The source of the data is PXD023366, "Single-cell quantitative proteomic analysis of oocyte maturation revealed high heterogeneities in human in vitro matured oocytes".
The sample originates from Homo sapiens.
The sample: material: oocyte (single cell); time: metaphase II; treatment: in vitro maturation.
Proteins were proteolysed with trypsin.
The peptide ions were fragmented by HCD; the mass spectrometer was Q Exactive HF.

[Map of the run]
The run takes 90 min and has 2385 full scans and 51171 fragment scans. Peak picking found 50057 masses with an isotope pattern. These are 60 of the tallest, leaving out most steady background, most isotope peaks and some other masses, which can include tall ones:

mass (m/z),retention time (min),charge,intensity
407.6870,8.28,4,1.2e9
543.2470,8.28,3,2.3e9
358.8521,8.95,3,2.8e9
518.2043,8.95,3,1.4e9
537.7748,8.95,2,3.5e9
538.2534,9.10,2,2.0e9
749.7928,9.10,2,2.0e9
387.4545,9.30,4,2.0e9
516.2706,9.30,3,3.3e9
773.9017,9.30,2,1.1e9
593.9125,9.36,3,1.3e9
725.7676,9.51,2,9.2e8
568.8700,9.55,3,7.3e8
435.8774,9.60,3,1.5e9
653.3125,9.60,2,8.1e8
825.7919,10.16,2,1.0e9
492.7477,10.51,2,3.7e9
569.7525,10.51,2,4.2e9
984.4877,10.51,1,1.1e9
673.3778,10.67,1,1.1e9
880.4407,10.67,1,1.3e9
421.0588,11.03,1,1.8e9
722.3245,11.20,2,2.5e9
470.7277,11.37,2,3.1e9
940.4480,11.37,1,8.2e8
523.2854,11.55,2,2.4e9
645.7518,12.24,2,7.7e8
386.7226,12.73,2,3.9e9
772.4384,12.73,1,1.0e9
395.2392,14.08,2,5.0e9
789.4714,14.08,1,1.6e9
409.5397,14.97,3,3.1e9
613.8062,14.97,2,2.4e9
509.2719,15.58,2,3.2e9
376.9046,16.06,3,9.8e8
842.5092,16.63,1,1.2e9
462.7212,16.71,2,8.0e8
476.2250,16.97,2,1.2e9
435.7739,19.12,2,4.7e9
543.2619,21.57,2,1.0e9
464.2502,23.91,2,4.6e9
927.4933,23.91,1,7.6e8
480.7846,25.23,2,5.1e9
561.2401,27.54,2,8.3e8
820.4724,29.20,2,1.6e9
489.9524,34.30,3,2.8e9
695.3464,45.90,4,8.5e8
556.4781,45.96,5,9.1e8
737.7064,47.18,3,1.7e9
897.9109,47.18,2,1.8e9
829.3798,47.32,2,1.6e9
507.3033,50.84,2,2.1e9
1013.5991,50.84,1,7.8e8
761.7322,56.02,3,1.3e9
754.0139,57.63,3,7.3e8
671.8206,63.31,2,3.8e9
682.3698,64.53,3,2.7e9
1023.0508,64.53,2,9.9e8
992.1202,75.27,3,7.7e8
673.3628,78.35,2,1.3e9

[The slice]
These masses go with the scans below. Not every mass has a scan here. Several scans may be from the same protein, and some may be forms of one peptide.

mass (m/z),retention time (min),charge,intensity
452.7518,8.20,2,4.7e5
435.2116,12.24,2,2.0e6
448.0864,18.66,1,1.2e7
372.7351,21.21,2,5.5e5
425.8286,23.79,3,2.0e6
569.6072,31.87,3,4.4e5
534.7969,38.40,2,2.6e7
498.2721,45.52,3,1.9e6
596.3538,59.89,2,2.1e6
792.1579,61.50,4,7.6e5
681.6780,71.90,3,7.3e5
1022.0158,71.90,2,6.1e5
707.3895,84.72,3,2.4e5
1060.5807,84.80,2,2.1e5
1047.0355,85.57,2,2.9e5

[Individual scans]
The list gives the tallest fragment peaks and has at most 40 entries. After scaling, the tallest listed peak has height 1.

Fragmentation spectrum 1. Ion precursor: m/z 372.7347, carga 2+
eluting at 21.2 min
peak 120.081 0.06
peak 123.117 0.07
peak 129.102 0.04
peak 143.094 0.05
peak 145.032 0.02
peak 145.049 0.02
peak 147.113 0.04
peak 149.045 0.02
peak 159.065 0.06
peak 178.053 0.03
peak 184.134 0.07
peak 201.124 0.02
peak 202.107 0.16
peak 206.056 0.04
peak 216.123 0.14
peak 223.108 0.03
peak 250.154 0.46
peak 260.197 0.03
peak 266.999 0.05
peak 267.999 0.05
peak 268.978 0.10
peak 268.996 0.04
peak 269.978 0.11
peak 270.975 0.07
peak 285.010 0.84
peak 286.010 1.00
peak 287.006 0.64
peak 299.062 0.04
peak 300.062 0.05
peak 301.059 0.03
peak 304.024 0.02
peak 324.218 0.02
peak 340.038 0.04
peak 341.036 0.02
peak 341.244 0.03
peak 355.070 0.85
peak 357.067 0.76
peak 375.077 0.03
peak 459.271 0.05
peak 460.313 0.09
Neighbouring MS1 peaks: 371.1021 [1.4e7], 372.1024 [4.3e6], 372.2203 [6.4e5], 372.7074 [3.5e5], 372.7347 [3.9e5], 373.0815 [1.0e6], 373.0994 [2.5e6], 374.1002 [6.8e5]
Top hit: NGLSLLK - 0.90
Protein: Tyrosine--tRNA ligase, mitochondrial (YARS2, Q9Y2Z4)
Assigned peaks:
peak 120.081 0.06 none
peak 123.117 0.07 none
peak 129.102 0.04 y1-H2O
peak 143.094 0.05 none
peak 145.032 0.02 none
peak 145.049 0.02 none
peak 147.113 0.04 y1
peak 149.045 0.02 none
peak 159.065 0.06 none
peak 178.053 0.03 none
peak 184.134 0.07 none
peak 201.124 0.02 none
peak 202.107 0.16 none
peak 206.056 0.04 none
peak 216.123 0.14 none
peak 223.108 0.03 none
peak 250.154 0.46 none
peak 260.197 0.03 y2
peak 266.999 0.05 none
peak 267.999 0.05 none
peak 268.978 0.10 none
peak 268.996 0.04 none
peak 269.978 0.11 none
peak 270.975 0.07 none
peak 285.010 0.84 none
peak 286.010 1.00 none
peak 287.006 0.64 none
peak 299.062 0.04 none
peak 300.062 0.05 none
peak 301.059 0.03 none
peak 304.024 0.02 none
peak 324.218 0.02 none
peak 340.038 0.04 none
peak 341.036 0.02 none
peak 341.244 0.03 none
peak 355.070 0.85 none
peak 357.067 0.76 none
peak 375.077 0.03 none
peak 459.271 0.05 none
peak 460.313 0.09 y4

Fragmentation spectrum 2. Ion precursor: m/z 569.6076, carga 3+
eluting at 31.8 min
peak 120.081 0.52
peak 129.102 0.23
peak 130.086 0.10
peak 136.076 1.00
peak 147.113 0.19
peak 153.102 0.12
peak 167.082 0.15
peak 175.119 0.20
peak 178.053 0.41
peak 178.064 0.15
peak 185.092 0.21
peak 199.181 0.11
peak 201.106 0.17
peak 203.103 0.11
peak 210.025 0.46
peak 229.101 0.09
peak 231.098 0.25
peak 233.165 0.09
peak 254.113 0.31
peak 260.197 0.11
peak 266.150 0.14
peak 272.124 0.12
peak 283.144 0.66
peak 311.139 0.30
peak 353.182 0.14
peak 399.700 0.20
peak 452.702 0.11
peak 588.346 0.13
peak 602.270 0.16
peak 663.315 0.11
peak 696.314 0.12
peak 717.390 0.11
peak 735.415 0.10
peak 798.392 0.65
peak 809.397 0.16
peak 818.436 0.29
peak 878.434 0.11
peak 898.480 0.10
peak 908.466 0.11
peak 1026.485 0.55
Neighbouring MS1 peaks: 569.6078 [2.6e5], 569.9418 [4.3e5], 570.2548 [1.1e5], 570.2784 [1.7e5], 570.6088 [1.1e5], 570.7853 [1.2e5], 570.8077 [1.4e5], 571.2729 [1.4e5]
Top hit: YFSPSVPMPVC[+57.0215]HTGK - 0.90
Protein: Phospholipase B1, membrane-associated (PLB1, Q6P1J6)
Assigned peaks:
peak 120.081 0.52 immonium F
peak 129.102 0.23 y1-H2O
peak 130.086 0.10 y1-NH3
peak 136.076 1.00 immonium Y
peak 147.113 0.19 y1
peak 153.102 0.12 none
peak 167.082 0.15 internal SP-H2O
peak 175.119 0.20 none
peak 178.053 0.41 none
peak 178.064 0.15 none
peak 185.092 0.21 internal SP
peak 199.181 0.11 none
peak 201.106 0.17 internal PM-CO
peak 203.103 0.11 none
peak 210.025 0.46 none
peak 229.101 0.09 internal PM
peak 231.098 0.25 none
peak 233.165 0.09 none
peak 254.113 0.31 internal SPS-H2O
peak 260.197 0.11 none
peak 266.150 0.14 none
peak 272.124 0.12 internal SPS
peak 283.144 0.66 a2
peak 311.139 0.30 b2
peak 353.182 0.14 none
peak 399.700 0.20 y7 2+
peak 452.702 0.11 none
peak 588.346 0.13 none
peak 602.270 0.16 y5
peak 663.315 0.11 b6-H2O
peak 696.314 0.12 none
peak 717.390 0.11 none
peak 735.415 0.10 none
peak 798.392 0.65 y7
peak 809.397 0.16 none
peak 818.436 0.29 none
peak 878.434 0.11 none
peak 898.480 0.10 none
peak 908.466 0.11 none
peak 1026.485 0.55 y9

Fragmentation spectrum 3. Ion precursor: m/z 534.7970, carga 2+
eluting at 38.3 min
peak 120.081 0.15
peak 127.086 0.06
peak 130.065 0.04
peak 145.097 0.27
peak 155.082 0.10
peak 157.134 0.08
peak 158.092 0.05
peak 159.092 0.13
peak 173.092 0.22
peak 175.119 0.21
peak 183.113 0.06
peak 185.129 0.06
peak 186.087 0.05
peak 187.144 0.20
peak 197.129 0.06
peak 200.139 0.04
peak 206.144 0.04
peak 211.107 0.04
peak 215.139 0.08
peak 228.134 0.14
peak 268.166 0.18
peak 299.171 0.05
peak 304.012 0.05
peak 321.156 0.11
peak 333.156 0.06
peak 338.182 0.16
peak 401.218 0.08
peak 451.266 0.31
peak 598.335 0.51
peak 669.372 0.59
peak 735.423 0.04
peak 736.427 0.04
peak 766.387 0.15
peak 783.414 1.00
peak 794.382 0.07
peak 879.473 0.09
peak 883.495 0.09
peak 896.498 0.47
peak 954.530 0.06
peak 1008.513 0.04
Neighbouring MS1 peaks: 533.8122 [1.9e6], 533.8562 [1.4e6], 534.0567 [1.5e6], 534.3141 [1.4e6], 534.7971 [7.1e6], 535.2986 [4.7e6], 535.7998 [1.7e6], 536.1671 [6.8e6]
Top hit: ATLNAFLYR - 0.99
Protein: ATPase family AAA domain-containing protein 3A (ATAD3A, Q9NVI7) (or a close relative)
Assigned peaks:
peak 120.081 0.15 immonium F
peak 127.086 0.06 none
peak 130.065 0.04 none
peak 145.097 0.27 a2
peak 155.082 0.10 b2-H2O
peak 157.134 0.08 none
peak 158.092 0.05 y1-NH3
peak 159.092 0.13 none
peak 173.092 0.22 b2
peak 175.119 0.21 y1
peak 183.113 0.06 none
peak 185.129 0.06 none
peak 186.087 0.05 internal NA
peak 187.144 0.20 internal TL-CO
peak 197.129 0.06 internal TL-H2O
peak 200.139 0.04 internal LN-CO
peak 206.144 0.04 none
peak 211.107 0.04 none
peak 215.139 0.08 internal TL
peak 228.134 0.14 internal LN
peak 268.166 0.18 b3-H2O
peak 299.171 0.05 internal LNA
peak 304.012 0.05 none
peak 321.156 0.11 y2-NH3
peak 333.156 0.06 internal NAF
peak 338.182 0.16 y2
peak 401.218 0.08 none
peak 451.266 0.31 y3
peak 598.335 0.51 y4
peak 669.372 0.59 y5
peak 735.423 0.04 none
peak 736.427 0.04 none
peak 766.387 0.15 y6-NH3
peak 783.414 1.00 y6
peak 794.382 0.07 none
peak 879.473 0.09 y7-NH3
peak 883.495 0.09 none
peak 896.498 0.47 y7
peak 954.530 0.06 none
peak 1008.513 0.04 none

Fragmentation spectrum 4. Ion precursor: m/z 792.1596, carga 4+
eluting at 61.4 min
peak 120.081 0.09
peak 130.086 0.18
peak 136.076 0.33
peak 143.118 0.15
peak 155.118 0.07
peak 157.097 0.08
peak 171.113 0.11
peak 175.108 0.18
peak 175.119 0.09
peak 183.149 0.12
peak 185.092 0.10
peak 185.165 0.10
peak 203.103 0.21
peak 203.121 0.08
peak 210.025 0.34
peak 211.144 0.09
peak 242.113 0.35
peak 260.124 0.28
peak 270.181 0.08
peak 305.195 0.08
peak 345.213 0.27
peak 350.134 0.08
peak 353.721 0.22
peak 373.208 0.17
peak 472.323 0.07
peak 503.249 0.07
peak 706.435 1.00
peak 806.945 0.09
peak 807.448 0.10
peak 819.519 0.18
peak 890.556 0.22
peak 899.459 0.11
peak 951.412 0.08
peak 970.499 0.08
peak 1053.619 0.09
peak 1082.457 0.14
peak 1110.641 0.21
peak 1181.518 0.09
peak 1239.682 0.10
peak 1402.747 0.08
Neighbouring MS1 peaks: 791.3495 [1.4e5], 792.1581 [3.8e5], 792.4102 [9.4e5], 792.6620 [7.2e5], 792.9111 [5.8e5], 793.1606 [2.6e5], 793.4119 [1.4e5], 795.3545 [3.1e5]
Top hit: TTGIVMD[-18.0106]SGDGVTHTVPIYEGYALPHAILR - 0.10; or TTGIVMDSGD[-18.0106]GVTHTVPIYEGYALPHAILR - 0.10; or TTGIVMDSGDGVTHT[-18.0106]VPIYEGYALPHAILR - 0.05; or TTGIVMDSGDGVT[-18.0106]HTVPIYEGYALPHAILR - 0.05
Protein: Actin, cytoplasmic 2 (ACTG1, P63261) (or a close relative), if the peptide is right
Assigned peaks (best match):
peak 120.081 0.09 none
peak 130.086 0.18 none
peak 136.076 0.33 immonium Y
peak 143.118 0.15 internal GI-CO
peak 155.118 0.07 none
peak 157.097 0.08 internal GV
peak 171.113 0.11 internal GI
peak 175.108 0.18 a2
peak 175.119 0.09 y1
peak 183.149 0.12 internal PI-CO
peak 185.092 0.10 b2-H2O
peak 185.165 0.10 none
peak 203.103 0.21 b2
peak 203.121 0.08 none
peak 210.025 0.34 none
peak 211.144 0.09 internal PI
peak 242.113 0.35 b3-H2O
peak 260.124 0.28 b3
peak 270.181 0.08 internal GIV
peak 305.195 0.08 y5 2+
peak 345.213 0.27 a4
peak 350.134 0.08 internal YEG
peak 353.721 0.22 y6 2+
peak 373.208 0.17 b4
peak 472.323 0.07 y4
peak 503.249 0.07 internal PIYE
peak 706.435 1.00 y6
peak 806.945 0.09 y14 2+
peak 807.448 0.10 y14 2+ isotope
peak 819.519 0.18 y7
peak 890.556 0.22 y8
peak 899.459 0.11 none
peak 951.412 0.08 none
peak 970.499 0.08 none
peak 1053.619 0.09 y9
peak 1082.457 0.14 none
peak 1110.641 0.21 y10
peak 1181.518 0.09 none
peak 1239.682 0.10 y11
peak 1402.747 0.08 y12

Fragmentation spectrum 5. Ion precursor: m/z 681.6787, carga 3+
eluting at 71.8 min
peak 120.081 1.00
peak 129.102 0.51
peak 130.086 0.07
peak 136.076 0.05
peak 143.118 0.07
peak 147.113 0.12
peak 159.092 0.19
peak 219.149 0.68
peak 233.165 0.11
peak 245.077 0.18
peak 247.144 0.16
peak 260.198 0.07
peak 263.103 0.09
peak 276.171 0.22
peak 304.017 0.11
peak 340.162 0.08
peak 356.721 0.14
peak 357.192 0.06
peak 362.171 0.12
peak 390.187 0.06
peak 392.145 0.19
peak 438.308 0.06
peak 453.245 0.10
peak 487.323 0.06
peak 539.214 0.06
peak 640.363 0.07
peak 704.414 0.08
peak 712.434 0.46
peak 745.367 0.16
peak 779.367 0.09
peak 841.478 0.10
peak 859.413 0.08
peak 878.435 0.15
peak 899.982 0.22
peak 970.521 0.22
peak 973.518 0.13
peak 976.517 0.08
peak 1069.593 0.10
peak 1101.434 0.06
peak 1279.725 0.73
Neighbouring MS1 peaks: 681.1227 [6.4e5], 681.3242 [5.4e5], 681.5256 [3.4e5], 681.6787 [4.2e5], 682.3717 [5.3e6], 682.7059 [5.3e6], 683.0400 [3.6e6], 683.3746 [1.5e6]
Top hit: GLWILC[+57.0215]QALENPNC[+57.0215]NLK - 0.90
Protein: NACHT, LRR and PYD domains-containing protein 7 (NLRP7, Q8WX94)
Assigned peaks:
peak 120.081 1.00 none
peak 129.102 0.51 y1-H2O
peak 130.086 0.07 y1-NH3
peak 136.076 0.05 none
peak 143.118 0.07 a2
peak 147.113 0.12 y1
peak 159.092 0.19 immonium W
peak 219.149 0.68 none
peak 233.165 0.11 none
peak 245.077 0.18 none
peak 247.144 0.16 none
peak 260.198 0.07 y2
peak 263.103 0.09 none
peak 276.171 0.22 none
peak 304.017 0.11 none
peak 340.162 0.08 none
peak 356.721 0.14 none
peak 357.192 0.06 b3
peak 362.171 0.12 none
peak 390.187 0.06 none
peak 392.145 0.19 none
peak 438.308 0.06 none
peak 453.245 0.10 none
peak 487.323 0.06 none
peak 539.214 0.06 none
peak 640.363 0.07 none
peak 704.414 0.08 none
peak 712.434 0.46 none
peak 745.367 0.16 y6
peak 779.367 0.09 none
peak 841.478 0.10 none
peak 859.413 0.08 y7
peak 878.435 0.15 none
peak 899.982 0.22 none
peak 970.521 0.22 none
peak 973.518 0.13 none
peak 976.517 0.08 none
peak 1069.593 0.10 none
peak 1101.434 0.06 none
peak 1279.725 0.73 none
Probable second peptide in the scan: VFDEFKPLVEEPQNLIK [z=3] - b2 247.144, b3 362.171, y4 487.323, y6 712.434, y7 841.478, y8 970.521, b8 976.517, y9 1069.593, y11 1279.725

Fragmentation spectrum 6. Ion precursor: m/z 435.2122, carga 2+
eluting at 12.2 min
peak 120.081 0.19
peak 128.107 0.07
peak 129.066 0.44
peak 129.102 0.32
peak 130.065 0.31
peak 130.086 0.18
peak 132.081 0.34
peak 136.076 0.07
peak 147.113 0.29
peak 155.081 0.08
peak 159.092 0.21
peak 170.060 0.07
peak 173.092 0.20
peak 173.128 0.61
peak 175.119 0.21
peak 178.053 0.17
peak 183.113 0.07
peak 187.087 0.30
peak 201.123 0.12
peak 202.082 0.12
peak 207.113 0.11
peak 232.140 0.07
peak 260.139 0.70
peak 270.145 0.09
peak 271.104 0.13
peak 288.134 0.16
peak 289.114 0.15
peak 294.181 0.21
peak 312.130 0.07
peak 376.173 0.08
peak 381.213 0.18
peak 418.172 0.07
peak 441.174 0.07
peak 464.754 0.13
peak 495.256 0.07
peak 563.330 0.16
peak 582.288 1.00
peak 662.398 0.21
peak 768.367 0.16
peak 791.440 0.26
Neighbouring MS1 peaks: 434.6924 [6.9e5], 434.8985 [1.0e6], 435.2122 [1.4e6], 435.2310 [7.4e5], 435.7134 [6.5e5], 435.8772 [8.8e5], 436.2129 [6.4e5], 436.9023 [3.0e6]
Top hit: TWSNSFK - 0.99
Protein: Sperm-egg fusion protein Juno (IZUMO1R, A6ND01)
Assigned peaks:
peak 120.081 0.19 immonium F
peak 128.107 0.07 none
peak 129.066 0.44 none
peak 129.102 0.32 y1-H2O
peak 130.065 0.31 none
peak 130.086 0.18 y1-NH3
peak 132.081 0.34 none
peak 136.076 0.07 none
peak 147.113 0.29 y1
peak 155.081 0.08 none
peak 159.092 0.21 immonium W
peak 170.060 0.07 none
peak 173.092 0.20 none
peak 173.128 0.61 none
peak 175.119 0.21 none
peak 178.053 0.17 none
peak 183.113 0.07 none
peak 187.087 0.30 none
peak 201.123 0.12 none
peak 202.082 0.12 internal SN
peak 207.113 0.11 none
peak 232.140 0.07 none
peak 260.139 0.70 a2
peak 270.145 0.09 none
peak 271.104 0.13 internal SNS-H2O
peak 288.134 0.16 b2
peak 289.114 0.15 internal SNS
peak 294.181 0.21 y2
peak 312.130 0.07 none
peak 376.173 0.08 y6-NH3 2+
peak 381.213 0.18 y3
peak 418.172 0.07 none
peak 441.174 0.07 none
peak 464.754 0.13 none
peak 495.256 0.07 y4
peak 563.330 0.16 none
peak 582.288 1.00 y5
peak 662.398 0.21 none
peak 768.367 0.16 y6
peak 791.440 0.26 none

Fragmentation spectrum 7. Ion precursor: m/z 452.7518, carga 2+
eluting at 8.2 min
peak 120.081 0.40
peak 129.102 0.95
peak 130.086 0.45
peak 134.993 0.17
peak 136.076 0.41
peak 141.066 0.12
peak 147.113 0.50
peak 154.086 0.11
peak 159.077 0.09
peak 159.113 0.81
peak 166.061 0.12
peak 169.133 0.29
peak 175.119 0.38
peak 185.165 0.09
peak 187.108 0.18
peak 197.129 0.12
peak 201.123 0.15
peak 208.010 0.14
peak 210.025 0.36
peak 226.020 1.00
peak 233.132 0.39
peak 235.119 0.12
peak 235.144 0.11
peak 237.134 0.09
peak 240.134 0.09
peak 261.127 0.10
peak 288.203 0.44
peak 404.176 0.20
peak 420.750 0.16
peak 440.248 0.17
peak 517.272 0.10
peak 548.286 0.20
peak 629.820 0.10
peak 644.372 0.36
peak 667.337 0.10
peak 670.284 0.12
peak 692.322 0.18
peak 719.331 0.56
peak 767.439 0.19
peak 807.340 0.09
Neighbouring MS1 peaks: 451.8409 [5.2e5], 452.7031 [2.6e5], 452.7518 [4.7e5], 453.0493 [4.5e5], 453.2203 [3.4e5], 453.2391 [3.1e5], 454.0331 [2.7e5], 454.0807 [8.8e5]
Top hit: M[+15.9949]LAQQAVK - 0.90
Protein: Dolichyl-diphosphooligosaccharide--protein glycosyltransferase subunit 2 (RPN2, P04844)
Assigned peaks:
peak 120.081 0.40 none
peak 129.102 0.95 y1-H2O
peak 130.086 0.45 y1-NH3
peak 134.993 0.17 none
peak 136.076 0.41 none
peak 141.066 0.12 none
peak 147.113 0.50 y1
peak 154.086 0.11 none
peak 159.077 0.09 none
peak 159.113 0.81 none
peak 166.061 0.12 none
peak 169.133 0.29 none
peak 175.119 0.38 none
peak 185.165 0.09 none
peak 187.108 0.18 none
peak 197.129 0.12 b2-CH4SO
peak 201.123 0.15 none
peak 208.010 0.14 none
peak 210.025 0.36 none
peak 226.020 1.00 none
peak 233.132 0.39 a2
peak 235.119 0.12 none
peak 235.144 0.11 none
peak 237.134 0.09 none
peak 240.134 0.09 none
peak 261.127 0.10 b2
peak 288.203 0.44 none
peak 404.176 0.20 none
peak 420.750 0.16 parent-CH4SO 2+
peak 440.248 0.17 none
peak 517.272 0.10 none
peak 548.286 0.20 none
peak 629.820 0.10 none
peak 644.372 0.36 y6
peak 667.337 0.10 none
peak 670.284 0.12 none
peak 692.322 0.18 none
peak 719.331 0.56 none
peak 767.439 0.19 none
peak 807.340 0.09 none

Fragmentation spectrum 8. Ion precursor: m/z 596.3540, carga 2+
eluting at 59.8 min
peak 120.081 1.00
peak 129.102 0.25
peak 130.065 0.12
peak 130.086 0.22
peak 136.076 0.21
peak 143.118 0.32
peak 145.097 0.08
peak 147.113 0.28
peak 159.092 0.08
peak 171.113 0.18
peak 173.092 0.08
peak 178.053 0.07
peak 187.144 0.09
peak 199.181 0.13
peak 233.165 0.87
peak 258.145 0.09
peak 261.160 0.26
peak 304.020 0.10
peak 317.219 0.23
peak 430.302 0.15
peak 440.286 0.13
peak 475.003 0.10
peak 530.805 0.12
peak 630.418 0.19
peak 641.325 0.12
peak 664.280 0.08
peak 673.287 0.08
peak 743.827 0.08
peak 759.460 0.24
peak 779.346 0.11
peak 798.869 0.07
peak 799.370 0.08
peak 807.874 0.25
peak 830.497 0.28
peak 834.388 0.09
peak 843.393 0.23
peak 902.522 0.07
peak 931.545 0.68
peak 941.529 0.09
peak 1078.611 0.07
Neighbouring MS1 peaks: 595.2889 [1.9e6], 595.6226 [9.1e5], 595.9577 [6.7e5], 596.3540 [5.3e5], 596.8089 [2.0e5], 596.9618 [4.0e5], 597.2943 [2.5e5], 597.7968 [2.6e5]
Top hit: LFTAESLIGLK - 0.99
Protein: Coatomer subunit delta (ARCN1, P48444)
Assigned peaks:
peak 120.081 1.00 immonium F
peak 129.102 0.25 y1-H2O
peak 130.065 0.12 none
peak 130.086 0.22 y1-NH3
peak 136.076 0.21 none
peak 143.118 0.32 internal IG-CO
peak 145.097 0.08 internal TA-CO
peak 147.113 0.28 y1
peak 159.092 0.08 none
peak 171.113 0.18 internal IG
peak 173.092 0.08 internal TA
peak 178.053 0.07 none
peak 187.144 0.09 none
peak 199.181 0.13 none
peak 233.165 0.87 a2
peak 258.145 0.09 none
peak 261.160 0.26 b2
peak 304.020 0.10 none
peak 317.219 0.23 y3
peak 430.302 0.15 y4
peak 440.286 0.13 none
peak 475.003 0.10 none
peak 530.805 0.12 y10-H2O 2+
peak 630.418 0.19 y6
peak 641.325 0.12 none
peak 664.280 0.08 none
peak 673.287 0.08 none
peak 743.827 0.08 none
peak 759.460 0.24 y7
peak 779.346 0.11 none
peak 798.869 0.07 none
peak 799.370 0.08 none
peak 807.874 0.25 none
peak 830.497 0.28 y8
peak 834.388 0.09 none
peak 843.393 0.23 none
peak 902.522 0.07 none
peak 931.545 0.68 y9
peak 941.529 0.09 none
peak 1078.611 0.07 y10

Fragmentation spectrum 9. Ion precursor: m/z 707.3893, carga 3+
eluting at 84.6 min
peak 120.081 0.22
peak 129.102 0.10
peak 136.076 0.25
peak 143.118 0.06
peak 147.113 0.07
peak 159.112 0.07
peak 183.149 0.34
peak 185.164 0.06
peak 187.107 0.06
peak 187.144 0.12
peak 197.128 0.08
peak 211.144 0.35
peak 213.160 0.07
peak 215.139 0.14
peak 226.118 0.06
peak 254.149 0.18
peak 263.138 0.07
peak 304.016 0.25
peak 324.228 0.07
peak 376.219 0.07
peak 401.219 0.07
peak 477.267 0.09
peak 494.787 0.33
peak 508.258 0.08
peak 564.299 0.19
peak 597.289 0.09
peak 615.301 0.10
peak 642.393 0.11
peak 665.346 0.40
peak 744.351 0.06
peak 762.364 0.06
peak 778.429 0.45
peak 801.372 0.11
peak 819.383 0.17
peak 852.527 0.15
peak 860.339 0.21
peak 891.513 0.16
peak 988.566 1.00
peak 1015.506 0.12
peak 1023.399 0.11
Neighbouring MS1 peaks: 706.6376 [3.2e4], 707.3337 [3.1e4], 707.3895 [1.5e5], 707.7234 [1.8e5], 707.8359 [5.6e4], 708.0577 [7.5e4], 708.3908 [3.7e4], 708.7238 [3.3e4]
Top hit: LTGEDVFGITVPLITSTTGAK - 0.99
Protein: Tyrosine--tRNA ligase, mitochondrial (YARS2, Q9Y2Z4)
Assigned peaks:
peak 120.081 0.22 immonium F
peak 129.102 0.10 y1-H2O
peak 136.076 0.25 none
peak 143.118 0.06 none
peak 147.113 0.07 y1
peak 159.112 0.07 none
peak 183.149 0.34 internal PL-CO
peak 185.164 0.06 none
peak 187.107 0.06 none
peak 187.144 0.12 a2
peak 197.128 0.08 b2-H2O
peak 211.144 0.35 internal PL
peak 213.160 0.07 none
peak 215.139 0.14 b2
peak 226.118 0.06 none
peak 254.149 0.18 b3-H2O
peak 263.138 0.07 none
peak 304.016 0.25 none
peak 324.228 0.07 internal PLI
peak 376.219 0.07 y4
peak 401.219 0.07 none
peak 477.267 0.09 y5
peak 494.787 0.33 y10 2+
peak 508.258 0.08 none
peak 564.299 0.19 y6
peak 597.289 0.09 b6-H2O
peak 615.301 0.10 b6
peak 642.393 0.11 none
peak 665.346 0.40 y7
peak 744.351 0.06 b7-H2O
peak 762.364 0.06 b7
peak 778.429 0.45 y8
peak 801.372 0.11 b8-H2O
peak 819.383 0.17 b8
peak 852.527 0.15 none
peak 860.339 0.21 none
peak 891.513 0.16 y9
peak 988.566 1.00 y10
peak 1015.506 0.12 b10-H2O
peak 1023.399 0.11 none

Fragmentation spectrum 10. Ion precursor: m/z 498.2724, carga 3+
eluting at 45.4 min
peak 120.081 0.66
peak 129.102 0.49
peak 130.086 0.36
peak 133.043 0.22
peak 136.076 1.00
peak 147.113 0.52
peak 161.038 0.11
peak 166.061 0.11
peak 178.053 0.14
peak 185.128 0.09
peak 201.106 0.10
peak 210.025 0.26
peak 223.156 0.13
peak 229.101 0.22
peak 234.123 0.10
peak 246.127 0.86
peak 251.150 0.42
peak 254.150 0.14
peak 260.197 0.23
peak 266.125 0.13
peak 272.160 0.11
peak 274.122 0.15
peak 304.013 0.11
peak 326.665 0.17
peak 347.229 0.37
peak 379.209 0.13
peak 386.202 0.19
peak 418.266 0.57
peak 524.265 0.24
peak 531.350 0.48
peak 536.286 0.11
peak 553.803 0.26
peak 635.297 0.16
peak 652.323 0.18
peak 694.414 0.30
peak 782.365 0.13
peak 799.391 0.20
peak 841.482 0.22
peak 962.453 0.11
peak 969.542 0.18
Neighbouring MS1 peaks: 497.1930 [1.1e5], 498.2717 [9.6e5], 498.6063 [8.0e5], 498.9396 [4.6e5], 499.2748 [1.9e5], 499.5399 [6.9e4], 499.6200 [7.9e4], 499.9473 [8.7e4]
Top hit: C[+57.0215]LLHQFYLASLK - 0.99
Protein: Zona pellucida sperm-binding protein 2 (ZP2, Q05996)
Assigned peaks:
peak 120.081 0.66 immonium F
peak 129.102 0.49 y1-H2O
peak 130.086 0.36 y1-NH3
peak 133.043 0.22 a1
peak 136.076 1.00 immonium Y
peak 147.113 0.52 y1
peak 161.038 0.11 none
peak 166.061 0.11 none
peak 178.053 0.14 none
peak 185.128 0.09 internal LA
peak 201.106 0.10 none
peak 210.025 0.26 none
peak 223.156 0.13 internal LH-CO
peak 229.101 0.22 none
peak 234.123 0.10 none
peak 246.127 0.86 a2
peak 251.150 0.42 internal LH
peak 254.150 0.14 internal LAS-H2O
peak 260.197 0.23 y2
peak 266.125 0.13 internal HQ
peak 272.160 0.11 internal LAS
peak 274.122 0.15 b2
peak 304.013 0.11 none
peak 326.665 0.17 b5 2+
peak 347.229 0.37 y3
peak 379.209 0.13 internal LHQ
peak 386.202 0.19 none
peak 418.266 0.57 y4
peak 524.265 0.24 b4
peak 531.350 0.48 y5
peak 536.286 0.11 none
peak 553.803 0.26 y9 2+
peak 635.297 0.16 b5-NH3
peak 652.323 0.18 b5
peak 694.414 0.30 y6
peak 782.365 0.13 b6-NH3
peak 799.391 0.20 b6
peak 841.482 0.22 y7
peak 962.453 0.11 b7
peak 969.542 0.18 y8

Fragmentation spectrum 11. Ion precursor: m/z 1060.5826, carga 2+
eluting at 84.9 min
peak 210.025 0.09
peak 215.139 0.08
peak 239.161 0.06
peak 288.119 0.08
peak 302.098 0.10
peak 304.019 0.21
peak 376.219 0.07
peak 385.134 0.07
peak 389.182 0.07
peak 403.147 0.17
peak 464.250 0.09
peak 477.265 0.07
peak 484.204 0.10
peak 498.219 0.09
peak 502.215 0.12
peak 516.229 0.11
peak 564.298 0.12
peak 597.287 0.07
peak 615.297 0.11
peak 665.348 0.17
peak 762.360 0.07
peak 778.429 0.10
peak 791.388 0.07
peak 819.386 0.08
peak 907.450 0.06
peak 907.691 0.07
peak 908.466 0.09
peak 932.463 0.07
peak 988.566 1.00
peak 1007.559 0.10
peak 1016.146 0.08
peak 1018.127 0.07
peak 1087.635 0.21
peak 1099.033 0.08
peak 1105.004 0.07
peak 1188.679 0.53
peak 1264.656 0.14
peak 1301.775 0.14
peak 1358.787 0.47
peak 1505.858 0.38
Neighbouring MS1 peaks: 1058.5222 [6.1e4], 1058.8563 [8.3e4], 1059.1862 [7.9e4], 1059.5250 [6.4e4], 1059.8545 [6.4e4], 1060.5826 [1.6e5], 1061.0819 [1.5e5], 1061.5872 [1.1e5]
Same neutral mass as scan 9, in a different charge state and at about the same time. Shared peaks include scan 9's b7, b8, y4, y5, y6, y7, y8 and y10.
Top hit: LTGEDVFGITVPLITSTTGAK - 0.99
Protein: Tyrosine--tRNA ligase, mitochondrial (YARS2, Q9Y2Z4)
Assigned peaks:
peak 210.025 0.09 none
peak 215.139 0.08 b2
peak 239.161 0.06 none
peak 288.119 0.08 internal TGE
peak 302.098 0.10 internal GED
peak 304.019 0.21 none
peak 376.219 0.07 y4
peak 385.134 0.07 none
peak 389.182 0.07 none
peak 403.147 0.17 internal TGED
peak 464.250 0.09 none
peak 477.265 0.07 y5
peak 484.204 0.10 none
peak 498.219 0.09 b5-H2O
peak 502.215 0.12 none
peak 516.229 0.11 b5
peak 564.298 0.12 y6
peak 597.287 0.07 b6-H2O
peak 615.297 0.11 b6
peak 665.348 0.17 y7
peak 762.360 0.07 b7
peak 778.429 0.10 y8
peak 791.388 0.07 a8
peak 819.386 0.08 b8
peak 907.450 0.06 none
peak 907.691 0.07 none
peak 908.466 0.09 none
peak 932.463 0.07 b9
peak 988.566 1.00 y10
peak 1007.559 0.10 none
peak 1016.146 0.08 none
peak 1018.127 0.07 none
peak 1087.635 0.21 y11
peak 1099.033 0.08 none
peak 1105.004 0.07 none
peak 1188.679 0.53 y12
peak 1264.656 0.14 none
peak 1301.775 0.14 y13
peak 1358.787 0.47 y14
peak 1505.858 0.38 y15

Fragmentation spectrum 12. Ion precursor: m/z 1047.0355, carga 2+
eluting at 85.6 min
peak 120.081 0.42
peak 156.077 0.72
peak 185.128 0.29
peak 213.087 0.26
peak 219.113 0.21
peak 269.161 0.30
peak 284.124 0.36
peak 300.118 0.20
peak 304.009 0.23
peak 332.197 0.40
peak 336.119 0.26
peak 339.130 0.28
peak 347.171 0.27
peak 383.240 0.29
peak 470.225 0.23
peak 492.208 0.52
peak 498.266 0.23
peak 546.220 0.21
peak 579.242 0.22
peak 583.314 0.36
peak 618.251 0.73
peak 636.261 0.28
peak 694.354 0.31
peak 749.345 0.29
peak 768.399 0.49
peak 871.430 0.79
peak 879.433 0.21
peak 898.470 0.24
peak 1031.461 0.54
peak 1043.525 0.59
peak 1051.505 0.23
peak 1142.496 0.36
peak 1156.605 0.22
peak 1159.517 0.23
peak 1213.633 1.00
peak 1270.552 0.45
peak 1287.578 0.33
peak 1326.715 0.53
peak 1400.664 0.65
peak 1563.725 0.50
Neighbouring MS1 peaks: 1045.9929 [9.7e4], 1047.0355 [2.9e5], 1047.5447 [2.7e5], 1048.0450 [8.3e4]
Top hit: EPAPDSGLLGLFQGQNSLLH - 0.90
Protein: Isochorismatase domain-containing protein 2 (ISOC2, Q96AB3)
Assigned peaks:
peak 120.081 0.42 immonium F
peak 156.077 0.72 y1
peak 185.128 0.29 none
peak 213.087 0.26 internal PD
peak 219.113 0.21 none
peak 269.161 0.30 y2
peak 284.124 0.36 internal APD
peak 300.118 0.20 internal PDS
peak 304.009 0.23 none
peak 332.197 0.40 none
peak 336.119 0.26 none
peak 339.130 0.28 none
peak 347.171 0.27 none
peak 383.240 0.29 none
peak 470.225 0.23 internal PDSGL
peak 492.208 0.52 b5-H2O
peak 498.266 0.23 none
peak 546.220 0.21 none
peak 579.242 0.22 b6-H2O
peak 583.314 0.36 y5
peak 618.251 0.73 none
peak 636.261 0.28 b7-H2O
peak 694.354 0.31 y6-NH3
peak 749.345 0.29 b8-H2O
peak 768.399 0.49 y7
peak 871.430 0.79 none
peak 879.433 0.21 y8-NH3
peak 898.470 0.24 y17 2+
peak 1031.461 0.54 none
peak 1043.525 0.59 y9
peak 1051.505 0.23 none
peak 1142.496 0.36 none
peak 1156.605 0.22 y10
peak 1159.517 0.23 none
peak 1213.633 1.00 y11
peak 1270.552 0.45 none
peak 1287.578 0.33 none
peak 1326.715 0.53 y12
peak 1400.664 0.65 none
peak 1563.725 0.50 none

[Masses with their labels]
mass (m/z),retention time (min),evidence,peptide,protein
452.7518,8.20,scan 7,M[+15.9949]LAQQAVK,RPN2
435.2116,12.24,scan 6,TWSNSFK,IZUMO1R
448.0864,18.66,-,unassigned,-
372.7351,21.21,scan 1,NGLSLLK,YARS2
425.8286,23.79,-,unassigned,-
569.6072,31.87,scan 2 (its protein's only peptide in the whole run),YFSPSVPMPVC[+57.0215]HTGK,PLB1 (rests on one peptide)
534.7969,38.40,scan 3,ATLNAFLYR,ATAD3A (or a close relative)
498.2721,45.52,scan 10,C[+57.0215]LLHQFYLASLK,ZP2
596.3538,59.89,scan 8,LFTAESLIGLK,ARCN1
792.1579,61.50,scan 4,TTGIVMD[-18.0106]SGDGVTHTVPIYEGYALPHAILR (only a guess),"ACTG1 (or a close relative), if the peptide is right"
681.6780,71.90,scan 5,GLWILC[+57.0215]QALENPNC[+57.0215]NLK,NLRP7
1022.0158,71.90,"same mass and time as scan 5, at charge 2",GLWILC[+57.0215]QALENPNC[+57.0215]NLK,NLRP7
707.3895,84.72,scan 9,LTGEDVFGITVPLITSTTGAK,YARS2
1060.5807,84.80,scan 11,LTGEDVFGITVPLITSTTGAK,YARS2
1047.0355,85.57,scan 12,EPAPDSGLLGLFQGQNSLLH,ISOC2

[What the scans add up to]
- Scans 1, 9 and 11: 2 peptides of Tyrosine--tRNA ligase, mitochondrial (YARS2, Q9Y2Z4). These scans cover residues 261-281 and 457-463 of its 477 residues.